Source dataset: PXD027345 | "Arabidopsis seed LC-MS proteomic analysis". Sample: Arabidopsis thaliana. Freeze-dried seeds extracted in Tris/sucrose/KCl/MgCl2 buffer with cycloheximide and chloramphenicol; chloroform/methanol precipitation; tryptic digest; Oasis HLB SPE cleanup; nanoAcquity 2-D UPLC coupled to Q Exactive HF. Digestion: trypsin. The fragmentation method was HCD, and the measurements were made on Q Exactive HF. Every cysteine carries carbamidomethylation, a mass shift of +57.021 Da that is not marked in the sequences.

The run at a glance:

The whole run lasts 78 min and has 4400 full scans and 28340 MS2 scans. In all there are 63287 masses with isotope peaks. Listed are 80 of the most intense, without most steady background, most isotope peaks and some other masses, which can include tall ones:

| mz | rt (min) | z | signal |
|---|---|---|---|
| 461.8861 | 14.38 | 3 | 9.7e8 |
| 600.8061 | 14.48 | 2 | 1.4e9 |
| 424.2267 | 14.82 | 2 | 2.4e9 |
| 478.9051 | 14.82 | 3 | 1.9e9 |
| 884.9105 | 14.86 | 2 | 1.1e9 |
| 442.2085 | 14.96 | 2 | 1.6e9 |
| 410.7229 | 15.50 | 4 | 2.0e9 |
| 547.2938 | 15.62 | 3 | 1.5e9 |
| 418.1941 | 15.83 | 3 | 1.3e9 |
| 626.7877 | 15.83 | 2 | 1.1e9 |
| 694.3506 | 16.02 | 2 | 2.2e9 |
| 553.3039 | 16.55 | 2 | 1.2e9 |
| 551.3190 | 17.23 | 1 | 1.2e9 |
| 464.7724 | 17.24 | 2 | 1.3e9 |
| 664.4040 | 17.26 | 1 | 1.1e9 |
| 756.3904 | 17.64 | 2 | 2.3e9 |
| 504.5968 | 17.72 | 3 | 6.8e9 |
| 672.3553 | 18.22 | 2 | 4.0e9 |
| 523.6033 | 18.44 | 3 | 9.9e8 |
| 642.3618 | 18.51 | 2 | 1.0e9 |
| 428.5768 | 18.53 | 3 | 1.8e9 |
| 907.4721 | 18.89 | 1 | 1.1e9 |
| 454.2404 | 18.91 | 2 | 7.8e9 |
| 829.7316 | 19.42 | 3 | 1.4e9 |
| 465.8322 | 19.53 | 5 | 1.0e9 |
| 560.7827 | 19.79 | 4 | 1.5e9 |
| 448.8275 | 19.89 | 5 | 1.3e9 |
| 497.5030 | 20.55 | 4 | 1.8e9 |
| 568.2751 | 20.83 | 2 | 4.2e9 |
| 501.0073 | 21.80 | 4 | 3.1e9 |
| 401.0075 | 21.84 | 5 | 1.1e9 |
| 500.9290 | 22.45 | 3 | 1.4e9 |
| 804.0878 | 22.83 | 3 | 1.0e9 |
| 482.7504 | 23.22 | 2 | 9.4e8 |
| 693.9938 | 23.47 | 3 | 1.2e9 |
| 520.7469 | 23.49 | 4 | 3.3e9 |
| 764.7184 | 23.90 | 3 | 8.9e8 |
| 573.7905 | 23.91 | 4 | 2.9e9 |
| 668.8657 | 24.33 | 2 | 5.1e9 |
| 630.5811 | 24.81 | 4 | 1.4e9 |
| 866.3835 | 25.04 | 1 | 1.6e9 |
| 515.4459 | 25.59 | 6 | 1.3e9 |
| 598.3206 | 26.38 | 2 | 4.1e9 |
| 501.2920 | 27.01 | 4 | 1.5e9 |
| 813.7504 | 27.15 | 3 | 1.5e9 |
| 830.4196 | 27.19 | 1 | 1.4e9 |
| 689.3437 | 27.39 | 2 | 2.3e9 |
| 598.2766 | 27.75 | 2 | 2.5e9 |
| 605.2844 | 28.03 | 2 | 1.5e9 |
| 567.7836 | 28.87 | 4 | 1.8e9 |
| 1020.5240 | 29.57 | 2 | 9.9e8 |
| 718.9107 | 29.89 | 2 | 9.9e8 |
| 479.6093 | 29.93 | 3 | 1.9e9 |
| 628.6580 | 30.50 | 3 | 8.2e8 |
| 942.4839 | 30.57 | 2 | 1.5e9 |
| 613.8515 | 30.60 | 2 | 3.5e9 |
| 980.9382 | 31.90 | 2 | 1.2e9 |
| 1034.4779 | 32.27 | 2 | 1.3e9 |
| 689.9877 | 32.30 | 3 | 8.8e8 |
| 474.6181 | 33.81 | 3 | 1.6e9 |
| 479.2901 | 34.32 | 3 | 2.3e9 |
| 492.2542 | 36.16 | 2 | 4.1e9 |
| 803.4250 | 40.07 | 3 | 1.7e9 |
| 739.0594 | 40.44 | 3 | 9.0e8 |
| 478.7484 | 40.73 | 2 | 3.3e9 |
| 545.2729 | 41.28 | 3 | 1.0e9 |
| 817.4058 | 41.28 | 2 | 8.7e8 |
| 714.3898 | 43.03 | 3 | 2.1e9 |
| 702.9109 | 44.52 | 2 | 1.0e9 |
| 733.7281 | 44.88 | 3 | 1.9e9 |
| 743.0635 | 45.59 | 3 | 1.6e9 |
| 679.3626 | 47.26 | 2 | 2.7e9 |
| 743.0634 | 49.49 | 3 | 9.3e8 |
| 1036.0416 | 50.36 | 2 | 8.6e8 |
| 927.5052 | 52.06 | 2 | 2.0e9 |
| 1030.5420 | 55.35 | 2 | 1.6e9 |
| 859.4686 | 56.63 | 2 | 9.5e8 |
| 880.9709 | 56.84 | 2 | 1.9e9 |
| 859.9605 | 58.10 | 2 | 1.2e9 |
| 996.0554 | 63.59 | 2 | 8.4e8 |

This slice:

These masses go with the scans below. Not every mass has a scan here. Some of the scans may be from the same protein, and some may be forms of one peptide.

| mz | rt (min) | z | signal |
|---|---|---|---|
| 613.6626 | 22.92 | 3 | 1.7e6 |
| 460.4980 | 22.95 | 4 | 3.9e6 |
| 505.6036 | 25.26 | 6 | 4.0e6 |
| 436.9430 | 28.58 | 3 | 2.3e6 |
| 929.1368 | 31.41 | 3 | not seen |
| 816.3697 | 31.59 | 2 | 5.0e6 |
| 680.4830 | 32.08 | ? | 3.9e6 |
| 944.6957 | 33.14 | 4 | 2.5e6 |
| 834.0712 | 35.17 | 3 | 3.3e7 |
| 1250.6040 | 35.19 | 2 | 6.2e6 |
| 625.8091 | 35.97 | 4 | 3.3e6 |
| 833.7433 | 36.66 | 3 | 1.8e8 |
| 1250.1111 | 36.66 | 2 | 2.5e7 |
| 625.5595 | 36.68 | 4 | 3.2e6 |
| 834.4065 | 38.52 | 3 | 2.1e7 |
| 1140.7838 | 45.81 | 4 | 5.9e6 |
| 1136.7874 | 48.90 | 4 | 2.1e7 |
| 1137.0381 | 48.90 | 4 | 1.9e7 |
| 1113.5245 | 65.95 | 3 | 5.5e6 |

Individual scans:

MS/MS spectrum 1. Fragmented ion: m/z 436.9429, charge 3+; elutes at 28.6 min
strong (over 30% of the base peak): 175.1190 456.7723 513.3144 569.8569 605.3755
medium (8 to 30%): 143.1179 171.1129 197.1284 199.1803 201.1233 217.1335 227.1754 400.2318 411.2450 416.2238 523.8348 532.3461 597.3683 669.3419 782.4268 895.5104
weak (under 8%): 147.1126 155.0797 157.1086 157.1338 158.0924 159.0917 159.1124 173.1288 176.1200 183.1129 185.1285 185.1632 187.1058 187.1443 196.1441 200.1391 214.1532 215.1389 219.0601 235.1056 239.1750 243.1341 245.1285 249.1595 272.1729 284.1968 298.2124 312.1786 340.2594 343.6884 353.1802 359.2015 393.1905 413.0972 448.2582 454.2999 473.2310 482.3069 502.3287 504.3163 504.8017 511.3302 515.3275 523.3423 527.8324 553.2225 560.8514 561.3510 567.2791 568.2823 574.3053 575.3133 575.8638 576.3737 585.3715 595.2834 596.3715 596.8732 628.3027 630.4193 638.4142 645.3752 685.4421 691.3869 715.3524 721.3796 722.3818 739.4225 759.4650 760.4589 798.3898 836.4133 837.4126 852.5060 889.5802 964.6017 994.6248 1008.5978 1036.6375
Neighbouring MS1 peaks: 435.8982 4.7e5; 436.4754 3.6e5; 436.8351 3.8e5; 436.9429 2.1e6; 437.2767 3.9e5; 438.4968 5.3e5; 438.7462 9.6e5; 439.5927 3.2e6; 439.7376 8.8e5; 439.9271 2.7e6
Suggested sequence: VALLLLNRGPSR
ID confidence: confident
Source protein: Alpha-galactosidase 1 (AGAL1, Q9FT97)
Ions assigned: 175.1190 (y1) | 359.2015 (y3) | 416.2238 (y4) | 343.6884 (y6^2+) | 400.2318 (y7^2+) | 456.7723 (y8^2+) | 513.3144 (y9^2+) | 569.8569 (y10^2+) | 605.3755 (y11^2+) | 171.1129 (b2) | 284.1968 (b3) | 157.1086 (y1-H2O) | 158.0924 (y1-NH3) | 669.3419 (y6-NH3) | 782.4268 (y7-NH3) | 895.5104 (y8-NH3) | 448.2582 (y8-NH3^2+) | 1008.5978 (y9-NH3) | 504.8017 (y9-NH3^2+) | 560.8514 (y10-H2O^2+) | 596.3715 (y11-H2O^2+) | 515.3275 (b10-H2O^2+) | 143.1179 (a2) | 155.0797 (int(GP)) | 157.1338 (int(AL-CO)) | 185.1285 (int(AL)) | 199.1803 (int(LL-CO)) | 227.1754 (int(LL)) | 298.2124 (int(ALL)) | 340.2594 (int(LLL)) | 454.2999 (int(LLLN)) | 176.1200 (y1 M+1)

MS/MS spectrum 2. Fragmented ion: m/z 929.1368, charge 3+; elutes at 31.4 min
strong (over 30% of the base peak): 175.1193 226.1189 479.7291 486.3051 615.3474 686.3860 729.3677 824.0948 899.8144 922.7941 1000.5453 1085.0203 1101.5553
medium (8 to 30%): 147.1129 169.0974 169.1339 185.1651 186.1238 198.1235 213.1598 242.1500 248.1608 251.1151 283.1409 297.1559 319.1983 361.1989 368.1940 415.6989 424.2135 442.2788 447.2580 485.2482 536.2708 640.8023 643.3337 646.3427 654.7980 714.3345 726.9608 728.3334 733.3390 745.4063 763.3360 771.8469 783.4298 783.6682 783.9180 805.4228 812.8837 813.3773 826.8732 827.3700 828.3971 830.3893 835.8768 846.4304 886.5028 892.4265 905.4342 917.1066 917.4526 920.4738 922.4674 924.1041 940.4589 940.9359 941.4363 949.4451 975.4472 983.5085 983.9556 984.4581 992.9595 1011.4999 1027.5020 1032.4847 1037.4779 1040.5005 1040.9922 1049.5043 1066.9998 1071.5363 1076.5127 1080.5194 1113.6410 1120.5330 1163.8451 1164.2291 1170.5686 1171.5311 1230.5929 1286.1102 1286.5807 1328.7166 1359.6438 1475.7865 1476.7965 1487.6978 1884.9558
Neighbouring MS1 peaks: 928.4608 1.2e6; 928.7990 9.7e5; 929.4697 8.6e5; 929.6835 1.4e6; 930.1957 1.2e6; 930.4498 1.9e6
Suggested sequence: QREAPFPNACHFSQINSLAPAQATK via the M+2 peak
ID confidence: confident
Source protein: 12S seed storage protein CRD (CRD, Q9ZWA9)
Ions assigned: 147.1129 (y1) | 248.1608 (y2) | 319.1983 (y3) | 447.2580 (y4) | 615.3474 (y6) | 686.3860 (y7) | 886.5028 (y9) | 1000.5453 (y10) | 1113.6410 (y11) | 1328.7166 (y13) | 1475.7865 (y14) | 922.4674 (y17^2+) | 1101.5553 (y20^2+) | 485.2482 (b4) | 729.3677 (b6) | 940.4589 (b8) | 1011.4999 (b9) | 1171.5311 (b10) | 654.7980 (b11^2+) | 728.3334 (b12^2+) | 771.8469 (b13^2+) | 835.8768 (b14^2+) | 892.4265 (b15^2+) | 949.4451 (b16^2+) | 992.9595 (b17^2+) | 1049.5043 (b18^2+) | 1085.0203 (b19^2+) | 983.5085 (y10-NH3) | 283.1409 (b5-NH3^2+) | 763.3360 (b13-NH3^2+) | 826.8732 (b14-H2O^2+) | 827.3700 (b14-NH3^2+) | 940.9359 (b16-NH3^2+) | 983.9556 (b17-H2O^2+) | 984.4581 (b17-NH3^2+) | 1040.5005 (b18-H2O^2+) | 1040.9922 (b18-NH3^2+) | 1076.5127 (b19-NH3^2+) | 922.7941 (prec-NH3^3+) | 169.0974 (int(AP)) | 242.1500 (int(QI)) | 297.1559 (int(PAQ)) | 368.1940 (int(APAQ)) | 941.4363 (b16-NH3^2+ M+1) | 1476.7965 (y14 M+1)

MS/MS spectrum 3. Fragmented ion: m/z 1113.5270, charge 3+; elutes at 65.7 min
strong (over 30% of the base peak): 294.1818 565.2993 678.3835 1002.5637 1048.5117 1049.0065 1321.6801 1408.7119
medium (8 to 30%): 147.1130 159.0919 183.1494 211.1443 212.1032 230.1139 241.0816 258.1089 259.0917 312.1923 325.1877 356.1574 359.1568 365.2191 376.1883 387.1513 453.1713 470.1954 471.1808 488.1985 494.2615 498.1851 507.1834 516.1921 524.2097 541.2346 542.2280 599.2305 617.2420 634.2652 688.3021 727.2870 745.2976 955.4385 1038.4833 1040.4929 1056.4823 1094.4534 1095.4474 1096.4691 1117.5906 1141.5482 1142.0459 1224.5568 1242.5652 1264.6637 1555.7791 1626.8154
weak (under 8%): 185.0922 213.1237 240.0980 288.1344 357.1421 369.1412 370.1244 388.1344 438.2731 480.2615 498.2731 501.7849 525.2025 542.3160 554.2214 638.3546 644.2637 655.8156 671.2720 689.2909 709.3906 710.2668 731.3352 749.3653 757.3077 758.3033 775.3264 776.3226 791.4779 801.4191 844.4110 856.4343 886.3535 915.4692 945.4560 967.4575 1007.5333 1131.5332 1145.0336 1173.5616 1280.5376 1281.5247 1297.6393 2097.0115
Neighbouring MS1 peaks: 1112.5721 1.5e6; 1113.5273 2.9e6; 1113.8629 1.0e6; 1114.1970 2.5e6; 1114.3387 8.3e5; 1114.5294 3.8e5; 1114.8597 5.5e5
Suggested sequence: TQEEQ[Deamidated]QPLTWPSGN[Deamidated]NAFSGFDPNIIAEAFK
ID confidence: tentative
Other possibilities: TQEEQ[Deamidated]QPLTWPSGNN[Deamidated]AFSGFDPNIIAEAFK, doubtful; TQEEQ[Deamidated]QPLTWPSGNNAFSGFDPNIIAEAFK via the M+1 peak, doubtful
Source protein: a variant or close relative of 12S seed storage protein CRD (CRD, Q9ZWA9)
Ions assigned, taking the likeliest candidate: 147.1130 (y1) | 294.1818 (y2) | 365.2191 (y3) | 494.2615 (y4) | 565.2993 (y5) | 678.3835 (y6) | 1002.5637 (y9) | 501.7849 (y9^2+) | 1117.5906 (y10) | 1264.6637 (y11) | 1321.6801 (y12) | 1408.7119 (y13) | 1555.7791 (y14) | 1626.8154 (y15) | 2097.0115 (y20) | 1049.0065 (y20^2+) | 1142.0459 (y21^2+) | 1297.6393 (y24^2+) | 230.1139 (b2) | 359.1568 (b3) | 488.1985 (b4) | 617.2420 (b5) | 745.2976 (b6) | 955.4385 (b8) | 1056.4823 (b9) | 1242.5652 (b10) | 1040.4929 (y20-NH3^2+) | 212.1032 (b2-H2O) | 599.2305 (b5-H2O) | 727.2870 (b6-H2O) | 1038.4833 (b9-H2O) | 1224.5568 (b10-H2O) | 183.1494 (int(PL-CO)) | 185.0922 (int(PS)) | 211.1443 (int(PL)) | 240.0980 (int(QE-H2O)) | 241.0816 (int(EE-H2O)) | 258.1089 (int(QE)) | 259.0917 (int(EE)) | 288.1344 (int(TW)) | 312.1923 (int(PLT)) | 325.1877 (int(PNI)) | 357.1421 (int(PSGN[Deamidated])) | 369.1412 (int(QEE-H2O)) | 370.1244 (int(EEQ[Deamidated]-H2O)) | 387.1513 (int(QEE)) | 388.1344 (int(EEQ[Deamidated])) | 438.2731 (int(PNII)) | 471.1808 (int(PSGN[Deamidated]N)) | 498.2731 (int(PLTW)) | 516.1921 (int(QEEQ[Deamidated])) | 638.3546 (int(PNIIAE)) | 159.0919 (immonium W)

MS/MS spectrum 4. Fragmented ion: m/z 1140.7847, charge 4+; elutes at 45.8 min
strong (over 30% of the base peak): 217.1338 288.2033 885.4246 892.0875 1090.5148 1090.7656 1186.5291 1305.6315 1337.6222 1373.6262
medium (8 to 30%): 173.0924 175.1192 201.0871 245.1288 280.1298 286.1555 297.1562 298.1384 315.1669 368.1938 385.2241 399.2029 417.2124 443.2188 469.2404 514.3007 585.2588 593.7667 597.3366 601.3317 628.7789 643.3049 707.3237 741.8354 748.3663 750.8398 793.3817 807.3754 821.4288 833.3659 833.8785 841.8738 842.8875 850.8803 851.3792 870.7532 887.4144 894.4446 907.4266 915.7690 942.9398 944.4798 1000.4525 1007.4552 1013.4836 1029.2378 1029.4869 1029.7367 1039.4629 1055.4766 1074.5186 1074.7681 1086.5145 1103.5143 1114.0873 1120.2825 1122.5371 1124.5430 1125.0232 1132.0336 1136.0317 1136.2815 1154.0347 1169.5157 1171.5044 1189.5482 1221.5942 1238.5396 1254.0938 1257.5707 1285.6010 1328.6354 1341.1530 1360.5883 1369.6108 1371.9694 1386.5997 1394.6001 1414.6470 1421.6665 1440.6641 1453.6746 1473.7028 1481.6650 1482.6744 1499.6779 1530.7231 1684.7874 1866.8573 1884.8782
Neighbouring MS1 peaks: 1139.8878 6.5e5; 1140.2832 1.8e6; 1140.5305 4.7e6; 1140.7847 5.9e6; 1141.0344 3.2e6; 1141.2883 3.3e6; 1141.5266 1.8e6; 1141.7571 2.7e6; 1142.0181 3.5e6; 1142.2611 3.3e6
Suggested sequence: EAPFPNACHFSQINSLAPAQATKFEAGQMEVWDHM[Oxidation]SPELR via the M+2 peak
ID confidence: leaning
Other possibilities: EAPFPNACHFSQINSLAPAQ[Deamidated]ATKFEAGQMEVWDHM[Oxidation]SPELR via the M+1 peak, doubtful
Source protein: 12S seed storage protein CRD (CRD, Q9ZWA9)
Ions assigned, taking the likeliest candidate: 175.1192 (y1) | 288.2033 (y2) | 514.3007 (y4) | 601.3317 (y5) | 748.3663 (y6) | 885.4246 (y7) | 443.2188 (y7^2+) | 1000.4525 (y8) | 1186.5291 (y9) | 593.7667 (y9^2+) | 1285.6010 (y10) | 643.3049 (y10^2+) | 1414.6470 (y11) | 1039.4629 (y17^2+) | 1103.5143 (y18^2+) | 1154.0347 (y19^2+) | 1189.5482 (y20^2+) | 1337.6222 (y23^2+) | 892.0875 (y23^3+) | 915.7690 (y24^3+) | 1371.9694 (y36^3+) | 201.0871 (b2) | 298.1384 (b3) | 1171.5044 (b10) | 1386.5997 (b12) | 1499.6779 (b13) | 850.8803 (b15^2+) | 907.4266 (b16^2+) | 1884.8782 (b17) | 942.9398 (b17^2+) | 821.4288 (y7-CH4SO) | 1122.5371 (y9-CH4SO) | 1169.5157 (y9-NH3) | 585.2588 (y9-NH3^2+) | 1328.6354 (y23-H2O^2+) | 280.1298 (b3-H2O) | 1481.6650 (b13-H2O) | 741.8354 (b13-NH3^2+) | 841.8738 (b15-H2O^2+) | 1866.8573 (b17-H2O) | 1305.6315 (b24-H2O^2+) | 173.0924 (a2) | 1136.0317 (prec-NH3^4+) | 217.1338 (int(PF-CO)) | 245.1288 (int(PF)) | 286.1555 (int(VW)) | 297.1562 (int(PAQ)) | 315.1669 (int(INS)) | 368.1938 (int(APAQ)) | 469.2404 (int(PAQAT)) | 597.3366 (int(PAQATK)) | 851.3792 (b15^2+ M+1) | 1136.2815 (prec-NH3^4+ M+1) | 1482.6744 (b13-H2O M+1)

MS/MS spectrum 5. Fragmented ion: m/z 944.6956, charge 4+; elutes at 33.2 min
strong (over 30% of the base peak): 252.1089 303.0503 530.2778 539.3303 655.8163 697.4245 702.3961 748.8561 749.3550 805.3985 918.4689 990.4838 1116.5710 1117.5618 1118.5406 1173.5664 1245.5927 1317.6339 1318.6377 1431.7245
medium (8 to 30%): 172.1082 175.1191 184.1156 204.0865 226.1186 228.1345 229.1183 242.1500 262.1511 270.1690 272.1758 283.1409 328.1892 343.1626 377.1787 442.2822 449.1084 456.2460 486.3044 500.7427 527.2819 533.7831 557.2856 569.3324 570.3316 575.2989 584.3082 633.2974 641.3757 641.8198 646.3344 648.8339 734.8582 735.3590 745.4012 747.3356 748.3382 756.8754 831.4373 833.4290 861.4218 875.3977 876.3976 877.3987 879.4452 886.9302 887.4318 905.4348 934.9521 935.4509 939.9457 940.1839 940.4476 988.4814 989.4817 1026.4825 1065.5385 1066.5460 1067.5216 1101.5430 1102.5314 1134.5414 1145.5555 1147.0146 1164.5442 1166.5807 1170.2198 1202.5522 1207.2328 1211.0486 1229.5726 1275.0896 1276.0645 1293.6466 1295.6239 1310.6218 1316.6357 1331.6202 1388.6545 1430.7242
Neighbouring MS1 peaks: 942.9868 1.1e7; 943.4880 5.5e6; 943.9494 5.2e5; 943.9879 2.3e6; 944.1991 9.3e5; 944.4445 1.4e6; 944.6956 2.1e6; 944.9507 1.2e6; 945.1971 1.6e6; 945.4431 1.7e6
Suggested sequence: no peptide assigned

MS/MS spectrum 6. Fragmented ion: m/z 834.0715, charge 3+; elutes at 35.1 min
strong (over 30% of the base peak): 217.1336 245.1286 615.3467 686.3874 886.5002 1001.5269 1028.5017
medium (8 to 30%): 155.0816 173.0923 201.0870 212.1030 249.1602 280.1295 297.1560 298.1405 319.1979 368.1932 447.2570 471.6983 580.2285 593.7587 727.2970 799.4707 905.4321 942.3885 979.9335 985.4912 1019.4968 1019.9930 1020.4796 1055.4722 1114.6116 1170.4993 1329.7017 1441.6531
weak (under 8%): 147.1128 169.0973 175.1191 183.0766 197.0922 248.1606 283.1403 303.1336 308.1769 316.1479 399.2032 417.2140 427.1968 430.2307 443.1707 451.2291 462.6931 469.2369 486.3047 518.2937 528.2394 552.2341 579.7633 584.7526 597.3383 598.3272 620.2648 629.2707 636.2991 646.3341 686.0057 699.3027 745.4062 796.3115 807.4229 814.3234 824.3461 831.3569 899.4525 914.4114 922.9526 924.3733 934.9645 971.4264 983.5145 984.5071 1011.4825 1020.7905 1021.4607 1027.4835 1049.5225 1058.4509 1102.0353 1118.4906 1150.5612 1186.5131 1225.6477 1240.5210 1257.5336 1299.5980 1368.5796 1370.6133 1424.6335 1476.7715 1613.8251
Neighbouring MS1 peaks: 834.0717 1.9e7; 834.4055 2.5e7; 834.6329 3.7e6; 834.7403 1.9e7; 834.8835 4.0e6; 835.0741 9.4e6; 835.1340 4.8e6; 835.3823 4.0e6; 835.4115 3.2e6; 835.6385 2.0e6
Suggested sequence: EAPFPNACHFSQIN[Deamidated]SLAPAQATK
ID confidence: confident
Source protein: 12S seed storage protein CRD (CRD, Q9ZWA9)
Ions assigned: 147.1128 (y1) | 248.1606 (y2) | 319.1979 (y3) | 447.2570 (y4) | 518.2937 (y5) | 615.3467 (y6) | 308.1769 (y6^2+) | 686.3874 (y7) | 799.4707 (y8) | 886.5002 (y9) | 1001.5269 (y10) | 1114.6116 (y11) | 1329.7017 (y13) | 1476.7715 (y14) | 1613.8251 (y15) | 807.4229 (y15^2+) | 922.9526 (y17^2+) | 1028.5017 (y19^2+) | 1102.0353 (y20^2+) | 1150.5612 (y21^2+) | 201.0870 (b2) | 298.1405 (b3) | 1027.4835 (b19^2+) | 430.2307 (y4-NH3) | 597.3383 (y6-H2O) | 983.5145 (y10-H2O) | 984.5071 (y10-NH3) | 1225.6477 (y12-NH3) | 1019.4968 (y19-H2O^2+) | 1019.9930 (y19-NH3^2+) | 183.0766 (b2-H2O) | 280.1295 (b3-H2O) | 427.1968 (b4-H2O) | 1240.5210 (b11-H2O) | 1368.5796 (b12-H2O) | 173.0923 (a2) | 169.0973 (int(AP)) | 212.1030 (int(PN)) | 217.1336 (int(PF-CO)) | 245.1286 (int(PF)) | 283.1403 (int(PNA)) | 297.1560 (int(PAQ)) | 316.1479 (int(IN[Deamidated]S)) | 368.1932 (int(APAQ)) | 443.1707 (int(PNAC)) | 580.2285 (int(PNACH)) | 727.2970 (int(PNACHF))

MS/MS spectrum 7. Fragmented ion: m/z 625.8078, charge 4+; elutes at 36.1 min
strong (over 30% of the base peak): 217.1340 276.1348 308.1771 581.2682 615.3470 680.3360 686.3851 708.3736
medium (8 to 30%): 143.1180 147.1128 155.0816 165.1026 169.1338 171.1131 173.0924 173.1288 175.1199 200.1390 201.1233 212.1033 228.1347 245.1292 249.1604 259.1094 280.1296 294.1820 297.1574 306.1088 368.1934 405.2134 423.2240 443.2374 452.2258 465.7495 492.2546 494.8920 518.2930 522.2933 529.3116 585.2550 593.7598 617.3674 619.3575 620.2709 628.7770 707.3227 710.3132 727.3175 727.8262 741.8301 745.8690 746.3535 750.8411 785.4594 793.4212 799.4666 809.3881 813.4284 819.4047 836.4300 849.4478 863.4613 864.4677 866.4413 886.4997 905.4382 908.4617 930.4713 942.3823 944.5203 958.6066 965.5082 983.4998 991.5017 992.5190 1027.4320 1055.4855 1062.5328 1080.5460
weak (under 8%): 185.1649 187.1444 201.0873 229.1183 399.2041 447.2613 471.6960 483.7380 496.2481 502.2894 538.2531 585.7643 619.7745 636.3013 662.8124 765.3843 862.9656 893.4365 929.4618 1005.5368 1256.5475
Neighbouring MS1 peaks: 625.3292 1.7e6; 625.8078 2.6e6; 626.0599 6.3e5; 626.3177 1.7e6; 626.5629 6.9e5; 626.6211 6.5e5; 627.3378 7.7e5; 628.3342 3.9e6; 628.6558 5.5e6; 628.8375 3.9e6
Suggested sequence: EAPFPN[Deamidated]ACHFSQINSLAPAQATK
ID confidence: doubtful
Other possibilities: EAPFPNACHFSQINSLAPAQATK via the M+1 peak, doubtful; EAPFPNACHFSQIN[Deamidated]SLAPAQATK, doubtful; EAPFPNACHFSQ[Deamidated]INSLAPAQATK, doubtful
Source protein: 12S seed storage protein CRD (CRD, Q9ZWA9)
Ions assigned, taking the likeliest candidate: 147.1128 (y1) | 447.2613 (y4) | 518.2930 (y5) | 615.3470 (y6) | 308.1771 (y6^2+) | 686.3851 (y7) | 799.4666 (y8) | 886.4997 (y9) | 201.0873 (b2) | 280.1296 (b3-H2O) | 710.3132 (b7-H2O) | 741.8301 (b13-H2O^2+) | 173.0924 (a2) | 297.1574 (int(PAQ)) | 368.1934 (int(APAQ))

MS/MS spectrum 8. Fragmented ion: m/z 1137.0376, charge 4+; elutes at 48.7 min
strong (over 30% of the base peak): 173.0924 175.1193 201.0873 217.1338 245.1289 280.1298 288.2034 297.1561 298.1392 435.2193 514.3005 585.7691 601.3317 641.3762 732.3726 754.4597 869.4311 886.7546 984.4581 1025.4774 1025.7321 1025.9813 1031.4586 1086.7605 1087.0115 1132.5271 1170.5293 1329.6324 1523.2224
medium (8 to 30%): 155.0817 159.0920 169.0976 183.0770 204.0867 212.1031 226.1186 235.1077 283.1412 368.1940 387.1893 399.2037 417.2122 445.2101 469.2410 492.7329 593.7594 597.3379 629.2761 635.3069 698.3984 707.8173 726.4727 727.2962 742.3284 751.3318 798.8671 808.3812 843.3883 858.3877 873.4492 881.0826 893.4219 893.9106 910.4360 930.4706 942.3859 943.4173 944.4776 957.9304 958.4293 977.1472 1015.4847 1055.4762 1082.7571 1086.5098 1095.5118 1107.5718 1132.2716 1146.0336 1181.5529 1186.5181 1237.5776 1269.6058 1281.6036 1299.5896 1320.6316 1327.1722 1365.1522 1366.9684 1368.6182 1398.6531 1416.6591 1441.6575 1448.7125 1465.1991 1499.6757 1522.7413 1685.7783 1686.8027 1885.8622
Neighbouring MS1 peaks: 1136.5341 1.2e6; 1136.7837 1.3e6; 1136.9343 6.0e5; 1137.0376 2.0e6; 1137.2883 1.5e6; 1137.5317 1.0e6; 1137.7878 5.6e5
Suggested sequence: EAPFPNACHFSQINSLAPAQATKFEAGQMEVWDHMSPELR via the M+3 peak
ID confidence: tentative
Other possibilities: EAPFPNACHFSQIN[Deamidated]SLAPAQATKFEAGQMEVWDHMSPELR via the M+2 peak, tentative
Source protein: 12S seed storage protein CRD (CRD, Q9ZWA9)
Ions assigned, taking the likeliest candidate: 175.1193 (y1) | 288.2034 (y2) | 514.3005 (y4) | 601.3317 (y5) | 732.3726 (y6) | 869.4311 (y7) | 435.2193 (y7^2+) | 984.4581 (y8) | 492.7329 (y8^2+) | 1170.5293 (y9) | 585.7691 (y9^2+) | 1269.6058 (y10) | 635.3069 (y10^2+) | 1398.6531 (y11) | 957.9304 (y16^2+) | 1031.4586 (y17^2+) | 1095.5118 (y18^2+) | 1146.0336 (y19^2+) | 1181.5529 (y20^2+) | 1329.6324 (y23^2+) | 886.7546 (y23^3+) | 1365.1522 (y24^2+) | 910.4360 (y24^3+) | 1465.1991 (y26^2+) | 977.1472 (y26^3+) | 201.0873 (b2) | 298.1392 (b3) | 445.2101 (b4) | 1499.6757 (b13) | 1686.8027 (b31^2+) | 1086.5098 (y18-H2O^2+) | 1320.6316 (y23-H2O^2+) | 183.0770 (b2-H2O) | 280.1298 (b3-H2O) | 173.0924 (a2) | 417.2122 (a4) | 169.0976 (int(AP)) | 212.1031 (int(PN)) | 217.1338 (int(PF-CO)) | 235.1077 (int(FS)) | 245.1289 (int(PF)) | 283.1412 (int(PNA)) | 297.1561 (int(PAQ)) | 368.1940 (int(APAQ)) | 469.2410 (int(PAQAT)) | 597.3379 (int(PAQATK)) | 727.2962 (int(PNACHF)) | 159.0920 (immonium W) | 958.4293 (y16^2+ M+1) | 1087.0115 (y18-H2O^2+ M+1)

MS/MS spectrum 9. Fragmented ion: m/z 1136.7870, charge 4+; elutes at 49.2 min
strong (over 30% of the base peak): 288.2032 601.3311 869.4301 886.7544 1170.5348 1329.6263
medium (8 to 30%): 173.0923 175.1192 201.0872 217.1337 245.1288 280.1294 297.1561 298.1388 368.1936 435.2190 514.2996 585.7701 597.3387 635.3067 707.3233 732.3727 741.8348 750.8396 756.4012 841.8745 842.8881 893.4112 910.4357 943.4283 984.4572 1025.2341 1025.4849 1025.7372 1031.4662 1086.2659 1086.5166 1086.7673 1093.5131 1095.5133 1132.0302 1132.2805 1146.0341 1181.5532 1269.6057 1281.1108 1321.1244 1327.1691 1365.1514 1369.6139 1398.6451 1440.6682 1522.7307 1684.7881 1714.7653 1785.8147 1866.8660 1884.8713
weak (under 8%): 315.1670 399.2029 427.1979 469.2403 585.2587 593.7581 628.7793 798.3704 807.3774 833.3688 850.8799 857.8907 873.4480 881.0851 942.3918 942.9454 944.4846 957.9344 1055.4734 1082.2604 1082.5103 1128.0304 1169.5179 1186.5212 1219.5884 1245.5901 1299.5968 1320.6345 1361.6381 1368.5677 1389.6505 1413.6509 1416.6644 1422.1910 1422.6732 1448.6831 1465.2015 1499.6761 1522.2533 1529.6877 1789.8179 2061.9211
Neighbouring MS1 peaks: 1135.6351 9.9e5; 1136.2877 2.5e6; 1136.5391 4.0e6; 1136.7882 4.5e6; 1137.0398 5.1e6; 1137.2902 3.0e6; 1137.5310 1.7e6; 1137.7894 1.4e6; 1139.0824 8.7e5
Suggested sequence: EAPFPNACHFSQINSLAPAQATKFEAGQMEVWDHMSPELR via the M+2 peak
ID confidence: confident
Source protein: 12S seed storage protein CRD (CRD, Q9ZWA9)
Ions assigned: 175.1192 (y1) | 288.2032 (y2) | 514.2996 (y4) | 601.3311 (y5) | 732.3727 (y6) | 869.4301 (y7) | 435.2190 (y7^2+) | 984.4572 (y8) | 1170.5348 (y9) | 585.7701 (y9^2+) | 1269.6057 (y10) | 635.3067 (y10^2+) | 1398.6451 (y11) | 1529.6877 (y12) | 1714.7653 (y14) | 857.8907 (y14^2+) | 1785.8147 (y15) | 893.4112 (y15^2+) | 957.9344 (y16^2+) | 2061.9211 (y17) | 1031.4662 (y17^2+) | 1095.5133 (y18^2+) | 1146.0341 (y19^2+) | 1181.5532 (y20^2+) | 1245.5901 (y21^2+) | 1281.1108 (y22^2+) | 1329.6263 (y23^2+) | 886.7544 (y23^3+) | 1365.1514 (y24^2+) | 910.4357 (y24^3+) | 1465.2015 (y26^2+) | 1086.2659 (y38^4+) | 201.0872 (b2) | 298.1388 (b3) | 1499.6761 (b13) | 850.8799 (b15^2+) | 1884.8713 (b17) | 942.9454 (b17^2+) | 1320.6345 (y23-H2O^2+) | 1321.1244 (y23-NH3^2+) | 280.1294 (b3-H2O) | 427.1979 (b4-H2O) | 741.8348 (b13-NH3^2+) | 841.8745 (b15-H2O^2+) | 1866.8660 (b17-H2O) | 1082.5103 (b20-NH3^2+) | 173.0923 (a2) | 1132.0302 (prec-NH3^4+) | 217.1337 (int(PF-CO)) | 245.1288 (int(PF)) | 297.1561 (int(PAQ)) | 315.1670 (int(INS)) | 368.1936 (int(APAQ)) | 469.2403 (int(PAQAT)) | 597.3387 (int(PAQATK)) | 1086.5166 (y38^4+ M+1) | 1086.7673 (y38^4+ M+2) | 1132.2805 (prec-NH3^4+ M+1)

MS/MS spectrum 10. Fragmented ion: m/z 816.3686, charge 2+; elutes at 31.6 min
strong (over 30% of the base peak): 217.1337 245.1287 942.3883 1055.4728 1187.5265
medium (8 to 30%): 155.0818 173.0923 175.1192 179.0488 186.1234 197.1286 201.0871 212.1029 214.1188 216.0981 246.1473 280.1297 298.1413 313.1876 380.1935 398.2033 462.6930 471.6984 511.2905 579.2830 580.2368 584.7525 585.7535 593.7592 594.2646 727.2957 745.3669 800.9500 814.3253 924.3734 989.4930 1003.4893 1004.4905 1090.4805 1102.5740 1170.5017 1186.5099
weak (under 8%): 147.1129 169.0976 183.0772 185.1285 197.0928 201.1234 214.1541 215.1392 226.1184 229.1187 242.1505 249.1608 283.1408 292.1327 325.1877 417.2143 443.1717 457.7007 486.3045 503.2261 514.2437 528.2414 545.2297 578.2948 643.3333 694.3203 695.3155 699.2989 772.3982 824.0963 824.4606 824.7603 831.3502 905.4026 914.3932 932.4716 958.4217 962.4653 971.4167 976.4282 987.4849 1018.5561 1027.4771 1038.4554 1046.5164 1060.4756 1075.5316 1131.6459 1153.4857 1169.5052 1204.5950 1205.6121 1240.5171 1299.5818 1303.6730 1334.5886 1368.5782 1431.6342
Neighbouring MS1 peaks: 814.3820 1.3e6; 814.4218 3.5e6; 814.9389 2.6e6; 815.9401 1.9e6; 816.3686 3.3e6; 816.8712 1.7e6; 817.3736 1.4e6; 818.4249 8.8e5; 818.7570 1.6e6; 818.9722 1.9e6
Compared with scan 6, this peptide measures about 868.47 Da lighter. Shared peaks include that scan's b2 and b3. Shifted by that mass, divided by the ion's charge: that scan's y11 to 246.1473 (y2 here), y15 to 745.3669 (y6 here), y19^2+ to 594.2646 (y10^2+ here).
Suggested sequence: EAPFPNACHFSQIN
ID confidence: confident
Source protein: 12S seed storage protein CRD (CRD, Q9ZWA9)
Ions assigned: 246.1473 (y2) | 745.3669 (y6) | 905.4026 (y7) | 976.4282 (y8) | 1090.4805 (y9) | 1187.5265 (y10) | 594.2646 (y10^2+) | 1334.5886 (y11) | 1431.6342 (y12) | 201.0871 (b2) | 298.1413 (b3) | 229.1187 (y2-NH3) | 958.4217 (y8-H2O) | 1169.5052 (y10-H2O) | 1170.5017 (y10-NH3) | 585.7535 (y10-NH3^2+) | 183.0772 (b2-H2O) | 280.1297 (b3-H2O) | 1153.4857 (b10-H2O) | 1240.5171 (b11-H2O) | 1368.5782 (b12-H2O) | 173.0923 (a2) | 283.1408 (int(PNA)) | 443.1717 (int(PNAC)) | 727.2957 (int(PNACHF))

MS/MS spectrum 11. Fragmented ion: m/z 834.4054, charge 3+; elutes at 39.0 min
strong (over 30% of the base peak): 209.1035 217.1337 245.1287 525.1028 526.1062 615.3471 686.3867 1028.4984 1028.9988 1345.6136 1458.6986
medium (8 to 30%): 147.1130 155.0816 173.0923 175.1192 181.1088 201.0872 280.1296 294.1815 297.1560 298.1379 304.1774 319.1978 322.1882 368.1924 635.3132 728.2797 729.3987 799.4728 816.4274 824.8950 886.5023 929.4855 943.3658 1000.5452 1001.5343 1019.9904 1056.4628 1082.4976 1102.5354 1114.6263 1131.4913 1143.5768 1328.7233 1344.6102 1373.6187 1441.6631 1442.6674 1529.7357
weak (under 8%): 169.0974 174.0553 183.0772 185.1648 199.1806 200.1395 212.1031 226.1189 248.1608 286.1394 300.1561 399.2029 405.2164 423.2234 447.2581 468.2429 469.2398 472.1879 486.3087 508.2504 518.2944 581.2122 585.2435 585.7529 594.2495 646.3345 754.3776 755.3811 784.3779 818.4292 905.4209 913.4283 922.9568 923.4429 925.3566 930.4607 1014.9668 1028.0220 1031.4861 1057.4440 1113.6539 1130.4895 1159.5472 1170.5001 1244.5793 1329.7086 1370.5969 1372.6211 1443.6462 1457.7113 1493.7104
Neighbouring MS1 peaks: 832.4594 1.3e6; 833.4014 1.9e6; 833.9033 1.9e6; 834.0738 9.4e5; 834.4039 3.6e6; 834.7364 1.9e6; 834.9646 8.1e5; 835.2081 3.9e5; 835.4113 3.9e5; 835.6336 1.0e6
Suggested sequence: EAPFPNACHFSQIN[Deamidated]SLAPAQATK via the M+1 peak
ID confidence: leaning
Other possibilities: EAPFPN[Deamidated]ACHFSQIN[Deamidated]SLAPAQATK, doubtful
Source protein: 12S seed storage protein CRD (CRD, Q9ZWA9)
Ions assigned, taking the likeliest candidate: 147.1130 (y1) | 248.1608 (y2) | 319.1978 (y3) | 447.2581 (y4) | 518.2944 (y5) | 615.3471 (y6) | 686.3867 (y7) | 799.4728 (y8) | 886.5023 (y9) | 1001.5343 (y10) | 1114.6263 (y11) | 1329.7086 (y13) | 922.9568 (y17^2+) | 1028.4984 (y19^2+) | 201.0872 (b2) | 298.1379 (b3) | 1019.9904 (y19-NH3^2+) | 183.0772 (b2-H2O) | 280.1296 (b3-H2O) | 1082.4976 (b20-H2O^2+) | 173.0923 (a2) | 297.1560 (int(PAQ)) | 368.1924 (int(APAQ)) | 469.2398 (int(PAQAT)) | 1028.9988 (y19^2+ M+1)

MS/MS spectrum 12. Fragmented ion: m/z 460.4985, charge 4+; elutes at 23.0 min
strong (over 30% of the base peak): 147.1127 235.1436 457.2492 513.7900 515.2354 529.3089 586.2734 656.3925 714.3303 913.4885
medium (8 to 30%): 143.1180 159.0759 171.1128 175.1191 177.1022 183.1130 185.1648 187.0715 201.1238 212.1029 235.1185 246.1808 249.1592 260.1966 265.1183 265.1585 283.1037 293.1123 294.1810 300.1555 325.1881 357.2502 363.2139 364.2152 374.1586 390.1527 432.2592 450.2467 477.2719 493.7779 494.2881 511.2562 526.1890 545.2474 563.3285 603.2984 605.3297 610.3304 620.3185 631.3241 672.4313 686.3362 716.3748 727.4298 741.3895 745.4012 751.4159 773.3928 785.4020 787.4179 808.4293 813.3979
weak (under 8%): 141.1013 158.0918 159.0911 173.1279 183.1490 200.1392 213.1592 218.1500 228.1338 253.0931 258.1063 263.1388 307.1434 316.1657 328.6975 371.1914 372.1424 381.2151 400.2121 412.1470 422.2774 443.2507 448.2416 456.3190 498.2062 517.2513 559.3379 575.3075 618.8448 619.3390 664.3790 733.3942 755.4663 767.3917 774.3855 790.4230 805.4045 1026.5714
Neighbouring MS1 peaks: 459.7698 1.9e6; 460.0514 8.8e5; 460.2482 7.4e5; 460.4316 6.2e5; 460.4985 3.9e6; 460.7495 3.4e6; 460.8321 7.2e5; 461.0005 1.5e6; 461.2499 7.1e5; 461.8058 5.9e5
Suggested sequence: RGWDAQVLGEAPHKFK
ID confidence: confident
Source protein: Probable 2,3-bisphosphoglycerate-independent phosphoglycerate mutase 2 (PGM2, Q9M9K1) (or a close relative)
Ions assigned: 147.1127 (y1) | 294.1810 (y2) | 422.2774 (y3) | 559.3379 (y4) | 656.3925 (y5) | 328.6975 (y5^2+) | 727.4298 (y6) | 364.2152 (y6^2+) | 913.4885 (y8) | 457.2492 (y8^2+) | 1026.5714 (y9) | 513.7900 (y9^2+) | 563.3285 (y10^2+) | 400.2121 (b3) | 515.2354 (b4) | 586.2734 (b5) | 714.3303 (b6) | 813.3979 (b7) | 773.3928 (b14^2+) | 448.2416 (y8-H2O^2+) | 618.8448 (y11-NH3^2+) | 498.2062 (b4-NH3) | 686.3362 (a6) | 785.4020 (a7) | 258.1063 (int(GEA)) | 300.1555 (int(LGE)) | 363.2139 (int(PHK)) | 371.1914 (int(LGEA)) | 159.0911 (immonium W)

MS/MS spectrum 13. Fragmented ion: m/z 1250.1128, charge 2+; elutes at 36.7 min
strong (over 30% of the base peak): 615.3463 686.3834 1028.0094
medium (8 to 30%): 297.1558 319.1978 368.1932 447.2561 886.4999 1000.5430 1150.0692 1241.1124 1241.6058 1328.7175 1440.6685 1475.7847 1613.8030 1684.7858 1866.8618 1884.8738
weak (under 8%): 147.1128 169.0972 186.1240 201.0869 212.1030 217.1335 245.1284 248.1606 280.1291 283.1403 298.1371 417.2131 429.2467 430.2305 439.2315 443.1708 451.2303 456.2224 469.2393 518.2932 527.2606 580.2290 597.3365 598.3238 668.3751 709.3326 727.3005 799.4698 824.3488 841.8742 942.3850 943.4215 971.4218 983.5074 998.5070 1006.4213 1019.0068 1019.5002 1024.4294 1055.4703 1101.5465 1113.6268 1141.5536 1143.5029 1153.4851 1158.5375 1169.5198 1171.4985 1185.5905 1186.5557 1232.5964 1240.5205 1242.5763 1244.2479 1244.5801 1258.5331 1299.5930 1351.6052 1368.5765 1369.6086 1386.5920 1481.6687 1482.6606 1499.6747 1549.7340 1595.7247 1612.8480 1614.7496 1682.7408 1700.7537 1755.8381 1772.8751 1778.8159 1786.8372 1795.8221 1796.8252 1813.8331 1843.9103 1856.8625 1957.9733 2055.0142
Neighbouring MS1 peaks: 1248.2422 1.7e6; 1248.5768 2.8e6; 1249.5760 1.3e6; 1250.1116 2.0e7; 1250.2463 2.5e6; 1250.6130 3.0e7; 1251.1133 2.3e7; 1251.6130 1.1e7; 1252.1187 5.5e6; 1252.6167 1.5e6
Compared with scan 6, this peptide measures about 0.98 Da lighter. Shared peaks include scan 6's y2, y3, y4, y5, y6, y7, y8 and y9. Moved by the same mass: scan 6's y10 to 1000.5430, y11 to 1113.6268, y13 to 1328.7175, y14 to 1475.7847, y15 to 1612.8480.
Suggested sequence: EAPFPNACHFSQINSLAPAQATK
ID confidence: confident
Source protein: 12S seed storage protein CRD (CRD, Q9ZWA9)
Ions assigned: 147.1128 (y1) | 248.1606 (y2) | 319.1978 (y3) | 447.2561 (y4) | 518.2932 (y5) | 615.3463 (y6) | 686.3834 (y7) | 799.4698 (y8) | 886.4999 (y9) | 1000.5430 (y10) | 1113.6268 (y11) | 1328.7175 (y13) | 1475.7847 (y14) | 1612.8480 (y15) | 1772.8751 (y16) | 1843.9103 (y17) | 2055.0142 (y19) | 1028.0094 (y19^2+) | 1101.5465 (y20^2+) | 1150.0692 (y21^2+) | 1185.5905 (y22^2+) | 201.0869 (b2) | 298.1371 (b3) | 1024.4294 (b9) | 1171.4985 (b10) | 1258.5331 (b11) | 1386.5920 (b12) | 1499.6747 (b13) | 1700.7537 (b15) | 1813.8331 (b16) | 1884.8738 (b17) | 429.2467 (y4-H2O) | 430.2305 (y4-NH3) | 597.3365 (y6-H2O) | 598.3238 (y6-NH3) | 668.3751 (y7-H2O) | 983.5074 (y10-NH3) | 1755.8381 (y16-NH3) | 1019.0068 (y19-H2O^2+) | 1019.5002 (y19-NH3^2+) | 1141.5536 (y21-NH3^2+) | 280.1291 (b3-H2O) | 709.3326 (b7-H2O) | 1006.4213 (b9-H2O) | 1153.4851 (b10-H2O) | 1240.5205 (b11-H2O) | 1368.5765 (b12-H2O) | 1481.6687 (b13-H2O) | 1482.6606 (b13-NH3) | 1682.7408 (b15-H2O) | 841.8742 (b15-H2O^2+) | 1795.8221 (b16-H2O) | 1866.8618 (b17-H2O) | 1143.5029 (a10) | 1241.1124 (prec-H2O^2+) | 1241.6058 (prec-NH3^2+) | 169.0972 (int(AP)) | 212.1030 (int(PN)) | 217.1335 (int(PF-CO)) | 245.1284 (int(PF)) | 283.1403 (int(PNA)) | 297.1558 (int(PAQ)) | 368.1932 (int(APAQ)) | 443.1708 (int(PNAC)) | 456.2224 (int(PFPN)) | 469.2393 (int(PAQAT)) | 527.2606 (int(PFPNA)) | 580.2290 (int(PNACH)) | 727.3005 (int(PNACHF)) | 1796.8252 (b16-H2O M+1)

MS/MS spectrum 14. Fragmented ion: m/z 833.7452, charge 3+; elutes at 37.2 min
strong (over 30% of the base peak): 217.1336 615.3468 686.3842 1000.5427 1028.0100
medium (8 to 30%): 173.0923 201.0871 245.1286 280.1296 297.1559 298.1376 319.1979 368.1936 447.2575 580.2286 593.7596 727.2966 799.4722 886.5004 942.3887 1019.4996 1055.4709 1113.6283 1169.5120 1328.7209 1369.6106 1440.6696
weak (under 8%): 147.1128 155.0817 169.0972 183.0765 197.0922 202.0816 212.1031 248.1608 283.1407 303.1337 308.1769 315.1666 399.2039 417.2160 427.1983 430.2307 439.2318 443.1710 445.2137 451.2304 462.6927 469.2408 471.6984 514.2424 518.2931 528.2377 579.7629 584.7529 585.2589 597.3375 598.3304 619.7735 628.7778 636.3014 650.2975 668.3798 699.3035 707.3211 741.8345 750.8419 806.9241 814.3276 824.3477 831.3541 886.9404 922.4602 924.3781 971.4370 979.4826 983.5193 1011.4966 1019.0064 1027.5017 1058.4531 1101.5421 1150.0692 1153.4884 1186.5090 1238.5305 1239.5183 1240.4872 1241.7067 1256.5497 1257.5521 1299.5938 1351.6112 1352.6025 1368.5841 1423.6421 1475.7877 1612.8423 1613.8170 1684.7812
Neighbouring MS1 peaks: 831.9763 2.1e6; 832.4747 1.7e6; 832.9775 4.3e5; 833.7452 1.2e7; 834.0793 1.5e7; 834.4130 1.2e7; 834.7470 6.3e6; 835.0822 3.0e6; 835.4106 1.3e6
The same neutral mass as scan 13, at another charge and at about the same time. Shared peaks include scan 13's y10, y11, y13, y14, y15, y19^2+, y20^2+ and y21^2+.
Suggested sequence: EAPFPNACHFSQINSLAPAQATK
ID confidence: confident
Source protein: 12S seed storage protein CRD (CRD, Q9ZWA9)
Ions assigned: 147.1128 (y1) | 248.1608 (y2) | 319.1979 (y3) | 447.2575 (y4) | 518.2931 (y5) | 615.3468 (y6) | 308.1769 (y6^2+) | 686.3842 (y7) | 799.4722 (y8) | 886.5004 (y9) | 1000.5427 (y10) | 1113.6283 (y11) | 1328.7209 (y13) | 1475.7877 (y14) | 1612.8423 (y15) | 806.9241 (y15^2+) | 886.9404 (y16^2+) | 922.4602 (y17^2+) | 979.4826 (y18^2+) | 1028.0100 (y19^2+) | 1101.5421 (y20^2+) | 1150.0692 (y21^2+) | 201.0871 (b2) | 298.1376 (b3) | 430.2307 (y4-NH3) | 597.3375 (y6-H2O) | 668.3798 (y7-H2O) | 983.5193 (y10-NH3) | 1019.0064 (y19-H2O^2+) | 1019.4996 (y19-NH3^2+) | 183.0765 (b2-H2O) | 280.1296 (b3-H2O) | 427.1983 (b4-H2O) | 1153.4884 (b10-H2O) | 1368.5841 (b12-H2O) | 741.8345 (b13-NH3^2+) | 173.0923 (a2) | 169.0972 (int(AP)) | 202.0816 (int(NS)) | 212.1031 (int(PN)) | 217.1336 (int(PF-CO)) | 245.1286 (int(PF)) | 283.1407 (int(PNA)) | 297.1559 (int(PAQ)) | 315.1666 (int(INS)) | 368.1936 (int(APAQ)) | 443.1710 (int(PNAC)) | 469.2408 (int(PAQAT)) | 580.2286 (int(PNACH)) | 727.2966 (int(PNACHF))

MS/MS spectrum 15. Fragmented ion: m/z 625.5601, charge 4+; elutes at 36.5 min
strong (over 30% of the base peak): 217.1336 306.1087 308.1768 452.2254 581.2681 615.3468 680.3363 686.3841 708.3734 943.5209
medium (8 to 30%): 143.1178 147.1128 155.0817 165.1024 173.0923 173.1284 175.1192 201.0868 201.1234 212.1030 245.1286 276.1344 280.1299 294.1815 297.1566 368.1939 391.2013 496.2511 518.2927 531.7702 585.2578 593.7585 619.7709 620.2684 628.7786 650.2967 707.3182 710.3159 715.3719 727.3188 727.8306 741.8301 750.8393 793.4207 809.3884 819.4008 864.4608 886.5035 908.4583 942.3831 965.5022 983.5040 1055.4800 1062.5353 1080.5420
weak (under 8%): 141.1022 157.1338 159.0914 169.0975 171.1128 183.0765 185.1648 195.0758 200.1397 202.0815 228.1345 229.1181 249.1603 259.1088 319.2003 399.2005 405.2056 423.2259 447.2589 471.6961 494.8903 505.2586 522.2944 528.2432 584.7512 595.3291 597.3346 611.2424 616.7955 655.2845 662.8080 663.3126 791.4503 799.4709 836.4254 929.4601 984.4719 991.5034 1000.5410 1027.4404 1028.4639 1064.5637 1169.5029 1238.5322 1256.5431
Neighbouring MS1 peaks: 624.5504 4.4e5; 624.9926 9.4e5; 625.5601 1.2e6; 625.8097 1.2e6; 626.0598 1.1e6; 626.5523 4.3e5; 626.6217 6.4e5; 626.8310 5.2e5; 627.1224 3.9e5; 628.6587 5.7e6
The same neutral mass as scan 13, in a different charge state and at about the same time. Shared peaks include scan 13's y3, y4, y5, y6, y7, y8, y9 and y10.
Suggested sequence: EAPFPNACHFSQINSLAPAQATK
ID confidence: fairly confident
Source protein: 12S seed storage protein CRD (CRD, Q9ZWA9)
Ions assigned: 147.1128 (y1) | 319.2003 (y3) | 447.2589 (y4) | 518.2927 (y5) | 615.3468 (y6) | 308.1768 (y6^2+) | 686.3841 (y7) | 799.4709 (y8) | 886.5035 (y9) | 1000.5410 (y10) | 201.0868 (b2) | 597.3346 (y6-H2O) | 983.5040 (y10-NH3) | 183.0765 (b2-H2O) | 280.1299 (b3-H2O) | 710.3159 (b7-NH3) | 741.8301 (b13-NH3^2+) | 173.0923 (a2) | 297.1566 (int(PAQ)) | 368.1939 (int(APAQ))
Probable second peptide in the scan: SGSQAAHAVVTAIVEGGYR, 3+, precursor 624.99. Ions: 175.1192 (y1) | 452.2254 (y4) | 581.2681 (y5) | 680.3363 (y6) | 793.4207 (y7) | 809.3884 (b9) | 864.4608 (y8) | 908.4583 (b10) | 965.5022 (y9) | 1080.5420 (b12)

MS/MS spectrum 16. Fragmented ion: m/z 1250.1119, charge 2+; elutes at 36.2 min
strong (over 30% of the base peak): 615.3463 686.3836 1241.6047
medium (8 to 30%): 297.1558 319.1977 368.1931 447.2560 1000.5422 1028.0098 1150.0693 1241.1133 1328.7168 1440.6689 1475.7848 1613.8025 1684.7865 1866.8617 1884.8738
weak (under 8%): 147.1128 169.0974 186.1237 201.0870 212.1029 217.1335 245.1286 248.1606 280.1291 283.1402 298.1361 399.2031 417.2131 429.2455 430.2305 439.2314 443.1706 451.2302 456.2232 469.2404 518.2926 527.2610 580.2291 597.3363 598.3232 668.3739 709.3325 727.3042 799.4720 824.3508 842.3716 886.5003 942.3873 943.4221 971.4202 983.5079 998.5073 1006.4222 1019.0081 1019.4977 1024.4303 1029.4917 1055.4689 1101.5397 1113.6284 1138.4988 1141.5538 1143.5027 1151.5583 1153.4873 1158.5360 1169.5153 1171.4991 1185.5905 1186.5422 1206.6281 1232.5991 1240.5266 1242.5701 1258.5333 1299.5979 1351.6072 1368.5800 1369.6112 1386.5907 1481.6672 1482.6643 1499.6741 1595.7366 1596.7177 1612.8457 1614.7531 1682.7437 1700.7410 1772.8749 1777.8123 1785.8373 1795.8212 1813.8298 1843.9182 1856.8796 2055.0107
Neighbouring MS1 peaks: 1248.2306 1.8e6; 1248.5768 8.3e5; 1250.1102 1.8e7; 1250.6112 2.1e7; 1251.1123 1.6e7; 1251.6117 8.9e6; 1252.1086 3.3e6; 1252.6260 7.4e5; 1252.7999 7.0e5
The same precursor as scan 13. Recurring here: scan 13's y15, y16, y17, y19, y19^2+, y20^2+, y21^2+ and y22^2+.
Suggested sequence: EAPFPNACHFSQINSLAPAQATK
ID confidence: confident
Source protein: 12S seed storage protein CRD (CRD, Q9ZWA9)
Ions assigned: 147.1128 (y1) | 248.1606 (y2) | 319.1977 (y3) | 447.2560 (y4) | 518.2926 (y5) | 615.3463 (y6) | 686.3836 (y7) | 799.4720 (y8) | 886.5003 (y9) | 1000.5422 (y10) | 1113.6284 (y11) | 1328.7168 (y13) | 1475.7848 (y14) | 1612.8457 (y15) | 1772.8749 (y16) | 1843.9182 (y17) | 2055.0107 (y19) | 1028.0098 (y19^2+) | 1101.5397 (y20^2+) | 1150.0693 (y21^2+) | 1185.5905 (y22^2+) | 201.0870 (b2) | 298.1361 (b3) | 1024.4303 (b9) | 1171.4991 (b10) | 1258.5333 (b11) | 1386.5907 (b12) | 1499.6741 (b13) | 1700.7410 (b15) | 1813.8298 (b16) | 1884.8738 (b17) | 429.2455 (y4-H2O) | 430.2305 (y4-NH3) | 597.3363 (y6-H2O) | 598.3232 (y6-NH3) | 668.3739 (y7-H2O) | 983.5079 (y10-NH3) | 1019.0081 (y19-H2O^2+) | 1019.4977 (y19-NH3^2+) | 1141.5538 (y21-NH3^2+) | 280.1291 (b3-H2O) | 709.3325 (b7-H2O) | 1006.4222 (b9-H2O) | 1153.4873 (b10-H2O) | 1240.5266 (b11-H2O) | 1368.5800 (b12-H2O) | 1481.6672 (b13-H2O) | 1682.7437 (b15-H2O) | 842.3716 (b15-NH3^2+) | 1795.8212 (b16-H2O) | 1866.8617 (b17-H2O) | 1143.5027 (a10) | 1785.8373 (a16) | 1856.8796 (a17) | 1241.1133 (prec-H2O^2+) | 1241.6047 (prec-NH3^2+) | 169.0974 (int(AP)) | 212.1029 (int(PN)) | 217.1335 (int(PF-CO)) | 245.1286 (int(PF)) | 283.1402 (int(PNA)) | 297.1558 (int(PAQ)) | 368.1931 (int(APAQ)) | 443.1706 (int(PNAC)) | 456.2232 (int(PFPN)) | 469.2404 (int(PAQAT)) | 527.2610 (int(PFPNA)) | 580.2291 (int(PNACH)) | 1482.6643 (b13-H2O M+1)

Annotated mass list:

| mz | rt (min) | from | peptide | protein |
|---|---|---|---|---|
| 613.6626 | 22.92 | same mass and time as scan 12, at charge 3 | RGWDAQVLGEAPHKFK | PGM2 (or a close relative) |
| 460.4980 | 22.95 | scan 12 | RGWDAQVLGEAPHKFK | PGM2 (or a close relative) |
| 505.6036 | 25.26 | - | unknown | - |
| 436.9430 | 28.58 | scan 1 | VALLLLNRGPSR | AGAL1 |
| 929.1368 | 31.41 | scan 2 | QREAPFPNACHFSQINSLAPAQATK via the M+2 peak | CRD |
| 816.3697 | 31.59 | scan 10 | EAPFPNACHFSQIN | CRD |
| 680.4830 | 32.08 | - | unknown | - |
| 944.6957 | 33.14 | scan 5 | unknown | - |
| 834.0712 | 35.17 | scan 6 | EAPFPNACHFSQIN[Deamidated]SLAPAQATK | CRD |
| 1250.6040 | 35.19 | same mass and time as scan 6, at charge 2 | EAPFPNACHFSQIN[Deamidated]SLAPAQATK | CRD |
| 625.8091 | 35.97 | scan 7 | EAPFPN[Deamidated]ACHFSQINSLAPAQATK (uncertain) | CRD |
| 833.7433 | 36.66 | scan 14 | EAPFPNACHFSQINSLAPAQATK | CRD |
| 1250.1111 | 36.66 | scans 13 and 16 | EAPFPNACHFSQINSLAPAQATK | CRD |
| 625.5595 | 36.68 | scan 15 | EAPFPNACHFSQINSLAPAQATK | CRD |
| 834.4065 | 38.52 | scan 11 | EAPFPNACHFSQIN[Deamidated]SLAPAQATK via the M+1 peak (uncertain) | CRD |
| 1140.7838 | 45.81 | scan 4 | EAPFPNACHFSQINSLAPAQATKFEAGQMEVWDHM[Oxidation]SPELR via the M+2 peak (uncertain) | CRD |
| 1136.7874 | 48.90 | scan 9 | EAPFPNACHFSQINSLAPAQATKFEAGQMEVWDHMSPELR via the M+2 peak | CRD |
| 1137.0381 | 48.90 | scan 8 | EAPFPNACHFSQINSLAPAQATKFEAGQMEVWDHMSPELR via the M+3 peak (uncertain) | CRD |
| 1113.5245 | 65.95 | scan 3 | TQEEQ[Deamidated]QPLTWPSGN[Deamidated]NAFSGFDPNIIAEAFK (modification uncertain) | a variant or close relative of CRD |

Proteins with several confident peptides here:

- Scans 2, 3, 4, 6, 7, 8, 9, 10, 11, 13, 14, 15 and 16: 5 peptides of 12S seed storage protein CRD (CRD, Q9ZWA9) or of its close relatives.